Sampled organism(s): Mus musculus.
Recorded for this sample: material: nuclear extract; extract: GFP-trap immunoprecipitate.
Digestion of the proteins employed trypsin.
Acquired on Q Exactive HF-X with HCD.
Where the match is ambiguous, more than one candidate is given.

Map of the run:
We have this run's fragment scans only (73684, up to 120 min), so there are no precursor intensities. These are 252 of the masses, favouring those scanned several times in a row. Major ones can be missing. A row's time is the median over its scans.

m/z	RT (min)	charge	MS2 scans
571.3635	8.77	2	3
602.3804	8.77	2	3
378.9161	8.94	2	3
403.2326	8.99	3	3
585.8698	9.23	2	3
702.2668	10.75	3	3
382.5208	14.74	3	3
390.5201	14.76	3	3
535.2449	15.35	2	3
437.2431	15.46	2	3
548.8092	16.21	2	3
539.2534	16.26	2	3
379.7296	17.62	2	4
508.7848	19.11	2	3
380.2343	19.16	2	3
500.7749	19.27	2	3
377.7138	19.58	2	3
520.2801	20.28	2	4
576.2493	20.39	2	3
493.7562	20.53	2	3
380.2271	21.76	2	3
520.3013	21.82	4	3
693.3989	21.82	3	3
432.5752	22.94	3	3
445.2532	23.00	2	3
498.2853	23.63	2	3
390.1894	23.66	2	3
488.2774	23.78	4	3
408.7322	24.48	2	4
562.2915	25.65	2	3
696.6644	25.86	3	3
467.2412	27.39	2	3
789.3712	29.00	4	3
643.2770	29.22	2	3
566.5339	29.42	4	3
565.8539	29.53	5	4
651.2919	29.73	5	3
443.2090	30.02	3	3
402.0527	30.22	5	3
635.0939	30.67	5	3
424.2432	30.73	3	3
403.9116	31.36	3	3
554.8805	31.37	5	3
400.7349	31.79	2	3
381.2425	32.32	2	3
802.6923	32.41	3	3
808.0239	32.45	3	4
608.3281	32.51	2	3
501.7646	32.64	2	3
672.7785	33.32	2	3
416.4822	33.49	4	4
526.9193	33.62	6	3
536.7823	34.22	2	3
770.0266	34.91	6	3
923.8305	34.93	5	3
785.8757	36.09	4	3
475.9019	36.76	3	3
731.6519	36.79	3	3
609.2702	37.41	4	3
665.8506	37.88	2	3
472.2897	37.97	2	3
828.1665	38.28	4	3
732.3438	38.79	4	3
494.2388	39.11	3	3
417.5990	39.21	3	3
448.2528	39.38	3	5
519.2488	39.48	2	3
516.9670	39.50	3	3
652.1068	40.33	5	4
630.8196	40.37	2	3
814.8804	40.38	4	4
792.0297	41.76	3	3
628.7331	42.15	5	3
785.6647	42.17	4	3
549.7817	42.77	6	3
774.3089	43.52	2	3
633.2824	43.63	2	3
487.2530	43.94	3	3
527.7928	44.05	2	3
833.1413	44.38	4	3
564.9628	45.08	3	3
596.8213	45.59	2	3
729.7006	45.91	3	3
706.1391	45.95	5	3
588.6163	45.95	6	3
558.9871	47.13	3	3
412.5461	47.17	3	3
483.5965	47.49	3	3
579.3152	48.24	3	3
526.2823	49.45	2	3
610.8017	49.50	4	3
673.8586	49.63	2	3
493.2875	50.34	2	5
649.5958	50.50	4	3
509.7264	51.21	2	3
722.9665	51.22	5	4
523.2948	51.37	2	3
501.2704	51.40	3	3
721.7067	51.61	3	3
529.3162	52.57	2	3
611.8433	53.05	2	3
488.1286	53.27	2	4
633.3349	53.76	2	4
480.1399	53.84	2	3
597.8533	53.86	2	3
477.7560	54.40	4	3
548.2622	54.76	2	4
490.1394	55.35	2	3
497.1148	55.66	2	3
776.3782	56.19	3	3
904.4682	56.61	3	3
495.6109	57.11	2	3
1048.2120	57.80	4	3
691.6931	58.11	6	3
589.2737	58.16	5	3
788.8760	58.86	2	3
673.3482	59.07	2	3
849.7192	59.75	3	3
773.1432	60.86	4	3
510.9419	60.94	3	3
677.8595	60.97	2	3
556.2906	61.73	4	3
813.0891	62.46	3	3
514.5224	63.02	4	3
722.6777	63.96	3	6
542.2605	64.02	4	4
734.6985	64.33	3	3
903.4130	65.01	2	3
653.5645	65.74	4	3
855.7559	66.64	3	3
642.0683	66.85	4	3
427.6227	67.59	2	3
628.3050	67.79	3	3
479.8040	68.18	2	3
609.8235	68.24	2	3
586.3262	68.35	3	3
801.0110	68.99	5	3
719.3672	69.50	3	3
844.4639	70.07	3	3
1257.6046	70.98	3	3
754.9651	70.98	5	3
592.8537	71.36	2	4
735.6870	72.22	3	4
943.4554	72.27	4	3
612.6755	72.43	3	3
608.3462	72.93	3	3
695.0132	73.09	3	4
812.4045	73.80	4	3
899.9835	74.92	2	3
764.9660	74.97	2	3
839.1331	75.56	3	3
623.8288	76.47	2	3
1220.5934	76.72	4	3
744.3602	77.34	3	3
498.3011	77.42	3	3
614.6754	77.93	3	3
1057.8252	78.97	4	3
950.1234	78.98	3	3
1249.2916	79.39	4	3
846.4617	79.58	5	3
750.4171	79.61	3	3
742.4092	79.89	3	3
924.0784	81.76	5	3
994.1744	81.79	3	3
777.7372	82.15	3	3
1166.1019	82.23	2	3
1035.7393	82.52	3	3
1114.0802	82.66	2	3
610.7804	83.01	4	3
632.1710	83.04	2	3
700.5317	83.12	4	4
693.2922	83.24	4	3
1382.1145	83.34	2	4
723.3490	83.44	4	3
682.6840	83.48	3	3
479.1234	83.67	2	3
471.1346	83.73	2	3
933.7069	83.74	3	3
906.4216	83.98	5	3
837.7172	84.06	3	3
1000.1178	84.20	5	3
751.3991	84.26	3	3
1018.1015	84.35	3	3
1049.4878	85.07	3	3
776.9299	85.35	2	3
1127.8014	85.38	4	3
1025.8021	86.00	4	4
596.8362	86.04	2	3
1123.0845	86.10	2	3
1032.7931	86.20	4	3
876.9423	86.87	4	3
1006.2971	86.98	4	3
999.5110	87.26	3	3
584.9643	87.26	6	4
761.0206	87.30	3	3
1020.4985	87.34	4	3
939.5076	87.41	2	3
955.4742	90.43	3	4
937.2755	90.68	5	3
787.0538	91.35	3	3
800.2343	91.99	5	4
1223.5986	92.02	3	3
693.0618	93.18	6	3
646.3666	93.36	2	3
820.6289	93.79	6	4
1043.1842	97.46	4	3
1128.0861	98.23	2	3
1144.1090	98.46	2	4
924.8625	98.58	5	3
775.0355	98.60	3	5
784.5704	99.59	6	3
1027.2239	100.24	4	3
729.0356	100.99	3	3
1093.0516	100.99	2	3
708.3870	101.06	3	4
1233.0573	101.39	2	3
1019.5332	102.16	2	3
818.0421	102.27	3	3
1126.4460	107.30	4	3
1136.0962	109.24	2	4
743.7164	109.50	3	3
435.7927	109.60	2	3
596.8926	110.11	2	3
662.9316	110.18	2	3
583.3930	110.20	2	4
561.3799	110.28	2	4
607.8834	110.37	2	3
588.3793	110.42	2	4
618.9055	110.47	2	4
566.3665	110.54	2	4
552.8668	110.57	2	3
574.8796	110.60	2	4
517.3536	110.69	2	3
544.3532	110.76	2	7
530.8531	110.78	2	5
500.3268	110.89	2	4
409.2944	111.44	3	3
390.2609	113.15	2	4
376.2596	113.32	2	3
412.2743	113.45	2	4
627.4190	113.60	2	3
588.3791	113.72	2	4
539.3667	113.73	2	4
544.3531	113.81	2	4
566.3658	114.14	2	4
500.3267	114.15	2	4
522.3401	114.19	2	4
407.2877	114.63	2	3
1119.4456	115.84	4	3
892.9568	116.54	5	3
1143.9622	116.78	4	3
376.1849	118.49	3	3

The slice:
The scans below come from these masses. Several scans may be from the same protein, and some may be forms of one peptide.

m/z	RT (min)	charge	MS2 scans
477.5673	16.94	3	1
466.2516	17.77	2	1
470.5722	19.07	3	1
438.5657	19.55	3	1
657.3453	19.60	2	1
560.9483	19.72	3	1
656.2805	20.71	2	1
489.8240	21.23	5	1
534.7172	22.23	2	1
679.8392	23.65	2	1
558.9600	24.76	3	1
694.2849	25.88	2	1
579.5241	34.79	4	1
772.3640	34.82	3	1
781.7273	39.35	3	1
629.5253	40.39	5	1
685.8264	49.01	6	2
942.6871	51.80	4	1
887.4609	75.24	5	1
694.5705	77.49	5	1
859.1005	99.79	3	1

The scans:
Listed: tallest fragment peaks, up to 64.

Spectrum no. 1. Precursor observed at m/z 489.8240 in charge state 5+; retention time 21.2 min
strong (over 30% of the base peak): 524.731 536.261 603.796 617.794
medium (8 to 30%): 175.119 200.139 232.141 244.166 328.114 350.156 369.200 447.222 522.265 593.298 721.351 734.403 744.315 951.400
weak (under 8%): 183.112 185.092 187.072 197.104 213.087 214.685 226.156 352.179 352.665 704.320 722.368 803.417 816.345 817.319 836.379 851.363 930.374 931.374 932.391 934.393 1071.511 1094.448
Suggested sequence: TRVEERDGQYYPDDQHSHGR (99%)
Source protein: Scaffold attachment factor B2 (Safb2, Q80YR5)
Explained peaks: [(175.119, "y(1)"), (185.092, "PD-28 internal"), (213.087, "PD internal"), (232.141, "y(2)"), (328.114, "PDD internal"), (350.156, "y(9)^3"), (352.179, "y(3)-17"), (352.665, "y(6)-17^2"), (369.200, "y(3)"), (524.731, "y(9)^2"), (536.261, "b(9)^2"), (593.298, "y(5)"), (617.794, "b(10)^2"), (704.320, "y(6)-17"), (721.351, "y(6)"), (836.379, "y(7)"), (951.400, "y(8)"), (1071.511, "b(9)")]

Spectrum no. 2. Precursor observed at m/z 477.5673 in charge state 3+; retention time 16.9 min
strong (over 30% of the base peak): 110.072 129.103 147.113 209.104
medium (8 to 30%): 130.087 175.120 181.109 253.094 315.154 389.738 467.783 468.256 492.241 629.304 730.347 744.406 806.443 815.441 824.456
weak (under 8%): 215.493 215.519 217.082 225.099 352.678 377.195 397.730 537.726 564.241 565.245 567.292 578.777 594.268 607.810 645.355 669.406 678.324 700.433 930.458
Suggested sequence: KENESLTHSTER (90%)
Source protein: Palladin (Palld, Q9ET54)
Explained peaks: [(110.072, "Imm-H"), (175.120, "y(1)"), (315.154, "y(5)^2"), (492.241, "y(4)"), (629.304, "y(5)"), (730.347, "y(6)"), (930.458, "y(8)")]

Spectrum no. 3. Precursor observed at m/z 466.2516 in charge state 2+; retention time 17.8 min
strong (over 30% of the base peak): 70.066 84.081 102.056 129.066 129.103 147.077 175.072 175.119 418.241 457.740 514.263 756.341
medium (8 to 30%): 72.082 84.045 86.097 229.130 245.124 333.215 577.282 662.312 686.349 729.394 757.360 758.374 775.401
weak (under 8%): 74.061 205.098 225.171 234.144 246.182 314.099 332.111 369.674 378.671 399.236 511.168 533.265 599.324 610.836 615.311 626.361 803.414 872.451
Suggested sequence: RLEDTAAR (99%)
Source protein: Protein AF-10 (Mllt10, O54826)
Explained peaks: [(74.061, "Imm-T"), (84.045, "Imm-E-18"), (86.097, "Imm-L/I"), (102.056, "Imm-E"), (175.119, "y(1)"), (229.130, "y(2)-17"), (399.236, "b(3)"), (418.241, "y(4)"), (457.740, "prec-17^2"), (514.263, "b(4)"), (533.265, "y(5)"), (615.311, "b(5)"), (662.312, "y(6)"), (686.349, "b(6)"), (758.374, "y(7)-17"), (775.401, "y(7)")]

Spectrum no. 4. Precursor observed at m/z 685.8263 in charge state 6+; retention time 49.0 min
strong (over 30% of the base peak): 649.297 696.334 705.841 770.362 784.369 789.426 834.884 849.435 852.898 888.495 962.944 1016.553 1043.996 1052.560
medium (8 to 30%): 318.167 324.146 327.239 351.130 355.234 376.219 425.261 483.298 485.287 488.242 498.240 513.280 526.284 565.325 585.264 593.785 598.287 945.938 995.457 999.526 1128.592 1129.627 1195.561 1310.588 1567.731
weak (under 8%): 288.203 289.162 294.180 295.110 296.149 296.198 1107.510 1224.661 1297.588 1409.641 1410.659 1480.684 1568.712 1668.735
Suggested sequence: VSREWAEHSSQLEEQQVPVWHSAVDTNMTGHEHIR (99%)
Source protein: Scaffold attachment factor B2 (Safb2, Q80YR5)
Explained peaks: [(288.203, "y(2)"), (296.149, "WH-28 internal"), (296.198, "VPV internal"), (324.146, "WH internal"), (425.261, "y(3)"), (498.240, "b(8)^2"), (585.264, "b(10)^2"), (598.287, "y(10)^2"), (649.297, "b(11)^2"), (696.334, "y(18)^3"), (705.841, "b(12)^2"), (770.362, "b(13)^2"), (784.369, "y(14)^2"), (834.884, "b(14)^2"), (849.435, "y(7)"), (852.898, "y(15)^2"), (945.938, "y(16)^2"), (962.944, "b(16)^2"), (995.457, "b(8)"), (1043.996, "y(18)^2"), (1195.561, "y(10)"), (1297.588, "b(11)"), (1310.588, "y(11)"), (1409.641, "y(12)"), (1410.659, "b(12)"), (1480.684, "y(13)"), (1567.731, "y(14)"), (1668.735, "b(14)")]
Probable co-eluting peptide: AGLLQVYIHTQK, charge 2, m/z 685.89; its peaks: b(4) 355.234, y(3) 376.219, y(4) 513.280, y(6) 789.426, y(7) 888.495, y(8) 1016.553

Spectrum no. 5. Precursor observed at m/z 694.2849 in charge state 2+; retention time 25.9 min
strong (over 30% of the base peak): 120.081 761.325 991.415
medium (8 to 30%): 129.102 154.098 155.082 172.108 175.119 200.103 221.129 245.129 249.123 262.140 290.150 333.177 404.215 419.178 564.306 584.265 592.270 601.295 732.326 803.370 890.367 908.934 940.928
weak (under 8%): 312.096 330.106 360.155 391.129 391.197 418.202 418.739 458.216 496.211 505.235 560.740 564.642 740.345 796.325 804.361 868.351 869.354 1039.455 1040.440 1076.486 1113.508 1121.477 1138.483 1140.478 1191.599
Suggested sequence: unidentified

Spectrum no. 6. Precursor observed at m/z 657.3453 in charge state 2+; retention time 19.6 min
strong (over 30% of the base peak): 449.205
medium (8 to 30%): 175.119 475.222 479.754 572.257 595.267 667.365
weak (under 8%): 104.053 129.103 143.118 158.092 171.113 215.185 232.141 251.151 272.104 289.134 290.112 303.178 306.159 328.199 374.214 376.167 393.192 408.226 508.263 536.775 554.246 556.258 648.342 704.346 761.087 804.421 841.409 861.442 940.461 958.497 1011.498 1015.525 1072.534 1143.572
Suggested sequence: GLAGGPGHGHVAAGR (99%)
Source protein: Scaffold attachment factor B2 (Safb2, Q80YR5)
Explained peaks: [(143.118, "a(2)"), (158.092, "y(1)-17"), (171.113, "b(2)"), (175.119, "y(1)"), (232.141, "y(2)"), (303.178, "y(3)"), (374.214, "y(4)"), (479.754, "y(10)^2"), (508.263, "y(11)^2"), (536.775, "y(12)^2"), (648.342, "prec-18^2"), (667.365, "y(7)"), (704.346, "b(9)"), (804.421, "y(8)"), (841.409, "b(10)"), (861.442, "y(9)"), (958.497, "y(10)"), (1015.525, "y(11)"), (1072.534, "y(12)"), (1143.572, "y(13)")]

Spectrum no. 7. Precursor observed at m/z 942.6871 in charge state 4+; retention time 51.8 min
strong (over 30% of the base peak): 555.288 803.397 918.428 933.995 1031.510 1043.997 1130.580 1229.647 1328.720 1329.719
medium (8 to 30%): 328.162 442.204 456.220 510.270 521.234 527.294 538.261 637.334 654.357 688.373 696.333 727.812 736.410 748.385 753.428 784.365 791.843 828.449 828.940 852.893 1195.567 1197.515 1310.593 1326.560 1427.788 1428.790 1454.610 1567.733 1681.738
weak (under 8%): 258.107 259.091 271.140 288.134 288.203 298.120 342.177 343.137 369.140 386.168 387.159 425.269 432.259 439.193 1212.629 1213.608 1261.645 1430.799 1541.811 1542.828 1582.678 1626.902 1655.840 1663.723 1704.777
Relative to scan 4, the neutral mass is about 342.19 Da lighter. Recurring here: that scan's y(3), y(10), y(11), y(14), y(14)^2, y(15)^2, y(18)^2 and y(18)^3. Shifted by that mass, divided by the ion's charge: scan 4's b(14) to 1326.560 (b(11) here), b(16)^2 to 791.843 (b(13)^2 here).
Suggested sequence: EWAEHSSQLEEQQVPVWHSAVDTNMTGHEHIR (90%)
Source protein: Scaffold attachment factor B2 (Safb2, Q80YR5)
Explained peaks: [(288.134, "a(2)"), (288.203, "y(2)"), (298.120, "b(2)-18"), (386.168, "EQQ internal"), (425.269, "y(3)"), (696.333, "y(18)^3"), (727.812, "b(12)^2"), (748.385, "y(6)"), (784.365, "y(14)^2"), (791.843, "b(13)^2"), (852.893, "y(15)^2"), (1043.997, "y(18)^2"), (1195.567, "y(10)"), (1197.515, "b(10)"), (1310.593, "y(11)"), (1326.560, "b(11)"), (1454.610, "b(12)"), (1567.733, "y(14)"), (1582.678, "b(13)"), (1663.723, "b(14)-18"), (1681.738, "b(14)"), (1704.777, "y(15)")]

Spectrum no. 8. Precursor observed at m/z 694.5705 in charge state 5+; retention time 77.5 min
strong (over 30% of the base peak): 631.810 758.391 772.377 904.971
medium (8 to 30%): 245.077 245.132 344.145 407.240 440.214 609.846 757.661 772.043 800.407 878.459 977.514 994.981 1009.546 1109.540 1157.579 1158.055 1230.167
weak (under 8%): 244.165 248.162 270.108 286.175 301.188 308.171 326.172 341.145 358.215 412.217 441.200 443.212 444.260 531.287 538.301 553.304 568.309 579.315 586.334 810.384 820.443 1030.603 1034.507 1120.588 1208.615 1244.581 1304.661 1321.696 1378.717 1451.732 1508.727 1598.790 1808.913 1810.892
Suggested sequence: VDEVPDGAVKPPTNKLPIFFFGTHETAFLGPK (90%)
Source protein: PC4 and SFRS1-interacting protein (Psip1, Q99JF8)
Explained peaks: [(244.165, "y(2)"), (270.108, "PDG internal"), (301.188, "y(3)"), (326.172, "EVP internal"), (341.145, "PDGA internal"), (344.145, "b(3)"), (358.215, "y(7)-18^2"), (440.214, "PDGAV internal"), (441.200, "DEVP internal"), (443.212, "b(4)"), (538.301, "PPTNK internal"), (568.309, "PDGAVK internal"), (820.443, "y(22)^3"), (904.971, "y(16)^2"), (1009.546, "b(19)^2"), (1157.579, "y(11)"), (1230.167, "y(22)^2"), (1304.661, "y(12)"), (1451.732, "y(13)"), (1598.790, "y(14)"), (1808.913, "y(16)")]

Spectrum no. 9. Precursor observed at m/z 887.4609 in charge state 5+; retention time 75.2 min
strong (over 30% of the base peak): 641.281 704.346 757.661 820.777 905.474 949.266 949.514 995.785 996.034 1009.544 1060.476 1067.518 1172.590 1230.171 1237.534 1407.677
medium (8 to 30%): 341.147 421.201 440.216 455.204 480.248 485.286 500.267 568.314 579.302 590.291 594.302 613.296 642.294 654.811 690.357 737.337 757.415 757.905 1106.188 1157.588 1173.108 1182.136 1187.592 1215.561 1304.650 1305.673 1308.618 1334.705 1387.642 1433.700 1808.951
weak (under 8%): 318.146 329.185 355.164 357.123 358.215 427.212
Against scan 8, the neutral mass is about 964.45 Da heavier. Shared peaks include that scan's y(11), y(12), y(16) and y(22)^2. Shifted by that mass: scan 8's b(3) to 1308.618 (b(11) here), b(4) to 1407.677 (b(12) here).
Suggested sequence: GYPHWPARVDEVPDGAVKPPTNKLPIFFFGTHETAFLGPK (90%)
Source protein: PC4 and SFRS1-interacting protein (Psip1, Q99JF8)
Explained peaks: [(318.146, "b(3)"), (341.147, "PDGA internal"), (358.215, "y(7)-18^2"), (421.201, "PHW internal"), (427.212, "a(4)"), (440.216, "PDGAV internal"), (455.204, "b(4)"), (500.267, "y(9)^2"), (568.314, "PDGAVK internal"), (579.302, "y(11)^2"), (590.291, "b(10)^2"), (641.281, "b(5)"), (654.811, "b(11)^2"), (704.346, "b(12)^2"), (1009.544, "y(28)^3"), (1157.588, "y(11)"), (1173.108, "y(21)-17^2"), (1230.171, "y(22)^2"), (1304.650, "y(12)"), (1308.618, "b(11)"), (1407.677, "b(12)"), (1433.700, "y(13)-18"), (1808.951, "y(16)")]

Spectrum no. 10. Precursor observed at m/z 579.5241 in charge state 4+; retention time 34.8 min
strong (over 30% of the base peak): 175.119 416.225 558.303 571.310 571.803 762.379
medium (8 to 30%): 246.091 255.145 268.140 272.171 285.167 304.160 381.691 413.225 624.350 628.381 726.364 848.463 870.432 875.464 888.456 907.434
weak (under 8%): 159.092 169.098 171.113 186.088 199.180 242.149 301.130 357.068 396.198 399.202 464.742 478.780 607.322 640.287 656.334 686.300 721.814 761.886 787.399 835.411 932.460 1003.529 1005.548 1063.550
Suggested sequence: GGMAGQGSFAHGGHSQGYIVPSGR (90%)
Source protein: Scaffold attachment factor B2 (Safb2, Q80YR5)
Explained peaks: [(175.119, "y(1)"), (246.091, "b(3)"), (399.202, "y(4)-17"), (416.225, "y(4)"), (628.381, "y(6)"), (726.364, "y(14)^2"), (761.886, "y(15)^2"), (835.411, "y(16)^2"), (848.463, "y(8)"), (870.432, "y(17)-17^2"), (907.434, "y(18)^2"), (1063.550, "y(10)")]

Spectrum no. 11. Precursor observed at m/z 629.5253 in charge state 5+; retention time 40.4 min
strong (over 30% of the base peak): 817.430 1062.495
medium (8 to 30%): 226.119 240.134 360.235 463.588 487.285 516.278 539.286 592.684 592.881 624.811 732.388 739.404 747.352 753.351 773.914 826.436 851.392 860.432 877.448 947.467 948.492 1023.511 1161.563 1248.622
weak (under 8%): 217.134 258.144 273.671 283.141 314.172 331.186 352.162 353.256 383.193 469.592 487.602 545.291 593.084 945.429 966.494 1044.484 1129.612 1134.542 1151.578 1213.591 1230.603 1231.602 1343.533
Suggested sequence: GRKPGAGRNPGTAVSASSPFPQGSFSGTPGSVK (90%)
Source protein: Protein AF-10 (Mllt10, O54826)
Explained peaks: [(226.119, "PGA internal"), (240.134, "AVS-18 internal"), (258.144, "AVS internal"), (283.141, "PQG internal"), (314.172, "y(7)-18^2"), (331.186, "b(10)^3"), (469.592, "b(15)^3"), (487.285, "y(5)"), (516.278, "b(11)-17^2"), (624.811, "y(13)^2"), (732.388, "y(8)"), (739.404, "b(16)^2"), (773.914, "b(17)-18^2"), (817.430, "b(18)-18^2"), (826.436, "b(18)^2"), (860.432, "y(18)-18^2"), (948.492, "b(20)^2"), (966.494, "y(10)"), (1023.511, "y(11)"), (1134.542, "y(12)-17"), (1151.578, "y(12)"), (1230.603, "y(13)-18"), (1231.602, "y(13)-17"), (1248.622, "y(13)")]

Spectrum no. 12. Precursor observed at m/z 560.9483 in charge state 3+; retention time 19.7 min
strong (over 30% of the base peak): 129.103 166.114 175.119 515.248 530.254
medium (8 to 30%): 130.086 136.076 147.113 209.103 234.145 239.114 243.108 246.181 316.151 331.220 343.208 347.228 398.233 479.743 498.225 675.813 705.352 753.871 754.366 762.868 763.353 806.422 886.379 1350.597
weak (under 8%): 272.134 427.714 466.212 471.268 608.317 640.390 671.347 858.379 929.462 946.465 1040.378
Suggested sequence: DRGHYQEHVIDRR (90%)
Source protein: Scaffold attachment factor B2 (Safb2, Q80YR5)
Explained peaks: [(136.076, "Imm-Y"), (166.114, "y(2)^2"), (175.119, "y(1)"), (272.134, "b(2)"), (331.220, "y(2)"), (398.233, "y(6)^2"), (466.212, "b(4)"), (608.317, "y(9)^2"), (640.390, "y(5)-18"), (675.813, "b(11)^2"), (705.352, "y(11)^2"), (753.871, "b(12)^2"), (754.366, "b(12)^2 isotope"), (858.379, "a(7)"), (886.379, "b(7)"), (1350.597, "b(11)")]

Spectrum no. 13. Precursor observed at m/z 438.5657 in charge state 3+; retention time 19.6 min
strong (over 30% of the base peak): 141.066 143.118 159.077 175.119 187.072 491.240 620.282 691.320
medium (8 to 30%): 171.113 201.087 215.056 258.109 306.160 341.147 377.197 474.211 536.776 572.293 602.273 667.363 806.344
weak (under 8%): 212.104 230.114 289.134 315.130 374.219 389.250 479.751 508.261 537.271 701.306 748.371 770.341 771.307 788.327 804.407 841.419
The same neutral mass as scan 6, in a different charge state and at about the same time. Recurring here: scan 6's b(10), y(1), y(4), y(7), y(8), y(10)^2, y(11)^2 and y(12)^2.
Suggested sequence: GLAGGPGHGHVAAGR (99%)
Source protein: Scaffold attachment factor B2 (Safb2, Q80YR5)
Explained peaks: [(143.118, "a(2)"), (171.113, "b(2)"), (175.119, "y(1)"), (374.219, "y(4)"), (479.751, "y(10)^2"), (508.261, "y(11)^2"), (536.776, "y(12)^2"), (572.293, "y(13)^2"), (667.363, "y(7)"), (804.407, "y(8)"), (841.419, "b(10)")]
Probable co-eluting peptide: ADAENAMR, charge 2, m/z 439.20; its peaks: b(2) 187.072, b(3) 258.109, y(2) 306.160, y(3) 377.197, y(4) 491.240, y(5) 620.282, y(6) 691.320, y(7) 806.344

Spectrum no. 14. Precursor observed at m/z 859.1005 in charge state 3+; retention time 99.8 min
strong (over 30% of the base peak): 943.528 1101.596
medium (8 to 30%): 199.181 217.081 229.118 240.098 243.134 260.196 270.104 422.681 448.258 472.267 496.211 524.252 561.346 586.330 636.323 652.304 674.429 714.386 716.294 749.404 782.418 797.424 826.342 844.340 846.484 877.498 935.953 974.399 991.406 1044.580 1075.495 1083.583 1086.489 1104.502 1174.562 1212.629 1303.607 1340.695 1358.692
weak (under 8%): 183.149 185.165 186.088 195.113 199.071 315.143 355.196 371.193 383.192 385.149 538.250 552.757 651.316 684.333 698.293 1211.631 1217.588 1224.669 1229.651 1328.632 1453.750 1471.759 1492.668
Suggested sequence: QWSEGQQFLLEQGTPGDILGMLK (99%)
Source protein: Protein AF-10 (Mllt10, O54826)
Explained peaks: [(186.088, "GQ internal"), (199.071, "SE-18 internal"), (217.081, "SE internal"), (229.118, "DI internal"), (243.134, "LE internal"), (260.196, "y(2)"), (315.143, "b(2)"), (371.193, "LEQ internal"), (383.192, "PGDI internal"), (385.149, "b(3)-17"), (448.258, "y(4)"), (472.267, "y(9)^2"), (561.346, "y(5)"), (674.429, "y(6)"), (698.293, "b(6)-18"), (716.294, "b(6)"), (826.342, "b(7)-18"), (846.484, "y(8)"), (943.528, "y(9)"), (974.399, "b(8)-17"), (1044.580, "y(10)"), (1083.583, "y(11)-18"), (1086.489, "b(9)-18"), (1101.596, "y(11)"), (1104.502, "b(9)"), (1211.631, "y(12)-18"), (1212.629, "y(12)-17"), (1217.588, "b(10)"), (1229.651, "y(12)"), (1328.632, "b(11)-18"), (1340.695, "y(13)-18"), (1358.692, "y(13)"), (1453.750, "y(14)-18"), (1471.759, "y(14)")]

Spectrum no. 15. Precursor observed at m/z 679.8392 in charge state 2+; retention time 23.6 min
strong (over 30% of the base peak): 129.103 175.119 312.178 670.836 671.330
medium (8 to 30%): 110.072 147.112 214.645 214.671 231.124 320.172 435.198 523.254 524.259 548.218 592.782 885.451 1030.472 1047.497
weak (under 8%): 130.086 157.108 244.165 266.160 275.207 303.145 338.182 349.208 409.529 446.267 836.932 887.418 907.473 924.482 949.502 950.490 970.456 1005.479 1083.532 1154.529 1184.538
Suggested sequence: YRDFPRPDHR (99%)
Source protein: Scaffold attachment factor B2 (Safb2, Q80YR5)
Explained peaks: [(110.072, "Imm-H"), (157.108, "y(1)-18"), (175.119, "y(1)"), (303.145, "b(2)-17"), (312.178, "y(2)"), (320.172, "b(2)"), (435.198, "b(3)"), (524.259, "y(4)"), (592.782, "b(9)^2"), (670.836, "prec-18^2"), (671.330, "prec-17^2"), (924.482, "y(7)"), (1030.472, "b(8)-17"), (1047.497, "b(8)")]

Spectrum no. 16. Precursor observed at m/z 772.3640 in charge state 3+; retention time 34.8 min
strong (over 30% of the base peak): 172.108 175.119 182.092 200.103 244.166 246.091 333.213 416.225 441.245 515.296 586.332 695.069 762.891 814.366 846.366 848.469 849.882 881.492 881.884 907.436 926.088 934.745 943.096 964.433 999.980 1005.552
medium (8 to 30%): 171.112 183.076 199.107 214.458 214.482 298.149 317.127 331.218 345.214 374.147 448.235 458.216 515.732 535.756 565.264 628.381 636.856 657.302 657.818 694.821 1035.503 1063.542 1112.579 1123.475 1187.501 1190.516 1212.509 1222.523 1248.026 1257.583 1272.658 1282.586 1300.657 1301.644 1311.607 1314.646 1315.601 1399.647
Same neutral mass as scan 10, in a different charge state and at about the same time. Recurring here: that scan's b(3), y(1), y(4), y(6), y(8), y(10) and y(18)^2.
Suggested sequence: GGMAGQGSFAHGGHSQGYIVPSGR (90%)
Source protein: Scaffold attachment factor B2 (Safb2, Q80YR5)
Explained peaks: [(175.119, "y(1)"), (200.103, "y(4)-17^2"), (246.091, "b(3)"), (317.127, "b(4)"), (374.147, "b(5)"), (416.225, "y(4)"), (515.296, "y(5)"), (628.381, "y(6)"), (657.818, "y(13)^2"), (846.366, "b(10)-18"), (848.469, "y(8)"), (907.436, "y(18)^2"), (999.980, "y(20)^2"), (1035.503, "y(21)^2"), (1063.542, "y(10)"), (1314.646, "y(13)")]

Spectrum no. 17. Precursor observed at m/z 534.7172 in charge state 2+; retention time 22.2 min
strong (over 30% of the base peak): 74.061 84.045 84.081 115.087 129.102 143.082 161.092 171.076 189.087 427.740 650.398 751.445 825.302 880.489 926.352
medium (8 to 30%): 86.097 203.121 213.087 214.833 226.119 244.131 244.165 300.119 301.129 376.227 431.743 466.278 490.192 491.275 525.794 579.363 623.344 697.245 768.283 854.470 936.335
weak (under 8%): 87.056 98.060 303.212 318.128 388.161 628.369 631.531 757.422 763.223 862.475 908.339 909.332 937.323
Suggested sequence: AATGACM(+15.99)T(-18.01)CNK (35%)
Source protein: Protein AF-10 (Mllt10, O54826), if the peptide is right
Explained peaks: [(74.061, "Imm-T"), (84.081, "Imm-K-17"), (87.056, "Imm-N"), (115.087, "a(2)"), (129.102, "y(1)-18"), (143.082, "b(2)"), (226.119, "b(3)-18"), (244.131, "b(3)"), (490.192, "y(10)-18^2"), (697.245, "y(6)"), (768.283, "y(7)"), (825.302, "y(8)"), (908.339, "y(9)-18"), (909.332, "y(9)-17"), (926.352, "y(9)")]

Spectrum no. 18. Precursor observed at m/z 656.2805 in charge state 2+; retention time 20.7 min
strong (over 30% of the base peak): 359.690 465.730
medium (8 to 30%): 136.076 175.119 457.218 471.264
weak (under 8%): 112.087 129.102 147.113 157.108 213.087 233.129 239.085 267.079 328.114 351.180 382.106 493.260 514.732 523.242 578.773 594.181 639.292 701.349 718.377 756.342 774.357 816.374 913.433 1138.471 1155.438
Suggested sequence: YCDPDSYHRR (90%)
Source protein: Splicing factor U2AF 65 kDa subunit (U2af2, P26369)
Explained peaks: [(112.087, "Imm-R-17"), (136.076, "Imm-Y"), (157.108, "y(1)-18"), (175.119, "y(1)"), (213.087, "DP internal"), (239.085, "a(2)"), (267.079, "b(2)"), (328.114, "DPD internal"), (351.180, "y(5)-17^2"), (359.690, "y(5)^2"), (382.106, "b(3)"), (457.218, "y(7)-17^2"), (465.730, "y(7)^2"), (514.732, "y(8)-17^2"), (523.242, "y(8)^2"), (594.181, "b(5)"), (701.349, "y(5)-17"), (718.377, "y(5)"), (756.342, "PDSYHR internal"), (816.374, "y(6)-17"), (913.433, "y(7)-17")]

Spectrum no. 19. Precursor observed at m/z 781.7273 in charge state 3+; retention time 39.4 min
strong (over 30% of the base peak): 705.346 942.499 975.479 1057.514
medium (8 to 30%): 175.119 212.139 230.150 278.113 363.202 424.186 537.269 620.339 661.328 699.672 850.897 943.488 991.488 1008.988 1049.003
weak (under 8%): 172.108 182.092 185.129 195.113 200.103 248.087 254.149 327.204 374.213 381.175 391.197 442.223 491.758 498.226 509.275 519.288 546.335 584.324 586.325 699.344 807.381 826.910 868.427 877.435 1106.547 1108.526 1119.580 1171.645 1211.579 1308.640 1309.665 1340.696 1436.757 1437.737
Suggested sequence: TKPPGEEREAEISLKESTLDN (60%)
Source protein: PC4 and SFRS1-interacting protein (Psip1, Q99JF8), if the peptide is right
Explained peaks: [(212.139, "b(2)-18"), (230.150, "b(2)"), (248.087, "y(2)"), (327.204, "b(3)"), (381.175, "PPGE internal"), (705.346, "y(19)^3"), (1008.988, "y(18)^2"), (1049.003, "y(19)-17^2"), (1057.514, "y(19)^2"), (1119.580, "y(10)")]
Probable co-eluting peptide: YGGLKTPTQLEGAAR, charge 2, m/z 781.42; its peaks: y(1) 175.119, b(3) 278.113, y(4) 374.213, b(4) 391.197, b(5) 519.288, b(6) 620.339, y(9) 942.499, y(11) 1171.645

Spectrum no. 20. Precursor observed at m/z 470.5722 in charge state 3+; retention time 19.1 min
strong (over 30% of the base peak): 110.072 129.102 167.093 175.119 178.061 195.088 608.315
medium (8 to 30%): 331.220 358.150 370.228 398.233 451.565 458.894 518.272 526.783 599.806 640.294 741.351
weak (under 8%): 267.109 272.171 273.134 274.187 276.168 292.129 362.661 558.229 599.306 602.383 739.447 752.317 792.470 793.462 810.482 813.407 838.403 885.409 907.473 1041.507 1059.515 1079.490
Compared with scan 12, this peptide measures about 271.13 Da lighter. Recurring here: that scan's y(1), y(2), y(6)^2 and y(9)^2. Moved by the same mass: scan 12's b(4) to 195.088 (b(2) here), b(11) to 1079.490 (b(9) here).
Suggested sequence: GHYQEHVIDRR (99%)
Source protein: Scaffold attachment factor B2 (Safb2, Q80YR5)
Explained peaks: [(110.072, "Imm-H"), (167.093, "a(2)"), (175.119, "y(1)"), (195.088, "b(2)"), (267.109, "EH internal"), (292.129, "YQ internal"), (331.220, "y(2)"), (358.150, "b(3)"), (398.233, "y(6)^2"), (451.565, "y(10)^3"), (518.272, "y(8)-17^2"), (526.783, "y(8)^2"), (558.229, "HYQE internal"), (599.306, "y(9)-18^2"), (599.806, "y(9)-17^2"), (608.315, "y(9)^2"), (752.317, "b(6)"), (907.473, "y(7)-17"), (1079.490, "b(9)")]

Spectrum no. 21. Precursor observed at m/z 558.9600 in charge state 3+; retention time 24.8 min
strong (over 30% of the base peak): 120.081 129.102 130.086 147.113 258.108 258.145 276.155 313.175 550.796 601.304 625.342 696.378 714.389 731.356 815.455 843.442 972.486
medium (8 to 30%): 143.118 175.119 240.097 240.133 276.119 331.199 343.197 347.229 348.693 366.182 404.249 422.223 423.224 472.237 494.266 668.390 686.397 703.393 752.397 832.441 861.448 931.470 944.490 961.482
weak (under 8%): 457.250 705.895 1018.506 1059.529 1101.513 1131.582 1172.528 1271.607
Suggested sequence: RAQTSGIEEEAVKEK (99%)
Source protein: Protein AF-10 (Mllt10, O54826)
Explained peaks: [(129.102, "y(1)-18"), (130.086, "y(1)-17"), (147.113, "y(1)"), (258.145, "y(2)-18"), (276.155, "y(2)"), (343.197, "y(6)-18^2"), (348.693, "b(7)-18^2"), (404.249, "y(3)"), (422.223, "b(8)^2"), (457.250, "b(4)"), (472.237, "y(8)-18^2"), (601.304, "b(6)"), (686.397, "a(7)"), (696.378, "b(7)-18"), (703.393, "y(6)"), (714.389, "b(7)"), (832.441, "y(7)"), (843.442, "b(8)"), (961.482, "y(8)"), (972.486, "b(9)"), (1101.513, "b(10)"), (1131.582, "y(10)"), (1271.607, "b(12)")]

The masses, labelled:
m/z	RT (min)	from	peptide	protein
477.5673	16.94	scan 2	KENESLTHSTER	Palld
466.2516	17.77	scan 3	RLEDTAAR	Mllt10
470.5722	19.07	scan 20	GHYQEHVIDRR	Safb2
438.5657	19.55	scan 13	GLAGGPGHGHVAAGR	Safb2
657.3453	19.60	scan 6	GLAGGPGHGHVAAGR	Safb2
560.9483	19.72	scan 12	DRGHYQEHVIDRR	Safb2
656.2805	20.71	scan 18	YCDPDSYHRR	U2af2
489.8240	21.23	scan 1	TRVEERDGQYYPDDQHSHGR	Safb2
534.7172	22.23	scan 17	AATGACM(+15.99)T(-18.01)CNK (only a guess)	Mllt10, if the peptide is right
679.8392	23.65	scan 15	YRDFPRPDHR	Safb2
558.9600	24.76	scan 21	RAQTSGIEEEAVKEK	Mllt10
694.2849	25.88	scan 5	no label	-
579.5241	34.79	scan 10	GGMAGQGSFAHGGHSQGYIVPSGR	Safb2
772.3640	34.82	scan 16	GGMAGQGSFAHGGHSQGYIVPSGR	Safb2
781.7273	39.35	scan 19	TKPPGEEREAEISLKESTLDN (uncertain)	Psip1, if the peptide is right
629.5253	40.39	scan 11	GRKPGAGRNPGTAVSASSPFPQGSFSGTPGSVK	Mllt10
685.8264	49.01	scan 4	VSREWAEHSSQLEEQQVPVWHSAVDTNMTGHEHIR	Safb2
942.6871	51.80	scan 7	EWAEHSSQLEEQQVPVWHSAVDTNMTGHEHIR	Safb2
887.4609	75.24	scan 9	GYPHWPARVDEVPDGAVKPPTNKLPIFFFGTHETAFLGPK	Psip1
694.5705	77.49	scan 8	VDEVPDGAVKPPTNKLPIFFFGTHETAFLGPK	Psip1
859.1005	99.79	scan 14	QWSEGQQFLLEQGTPGDILGMLK	Mllt10

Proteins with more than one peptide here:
- Scans 1, 4, 6, 7, 10, 12, 13, 15, 16 and 20: 8 peptides of Scaffold attachment factor B2 (Safb2, Q80YR5). These scans cover residues 797-806, 814-826, 831-850, 884-918 and 925-963 of its 991 residues.
- Scans 3, 11, 14 and 21: 4 peptides of Protein AF-10 (Mllt10, O54826). These scans cover residues 281-288, 329-361, 452-466 and 725-747 of its 1068 residues. Scan 17 may belong here too.
- Scans 8 and 9: 2 peptides of PC4 and SFRS1-interacting protein (Psip1, Q99JF8). These scans cover residues 17-56 of its 528 residues. Scan 19 may belong here too.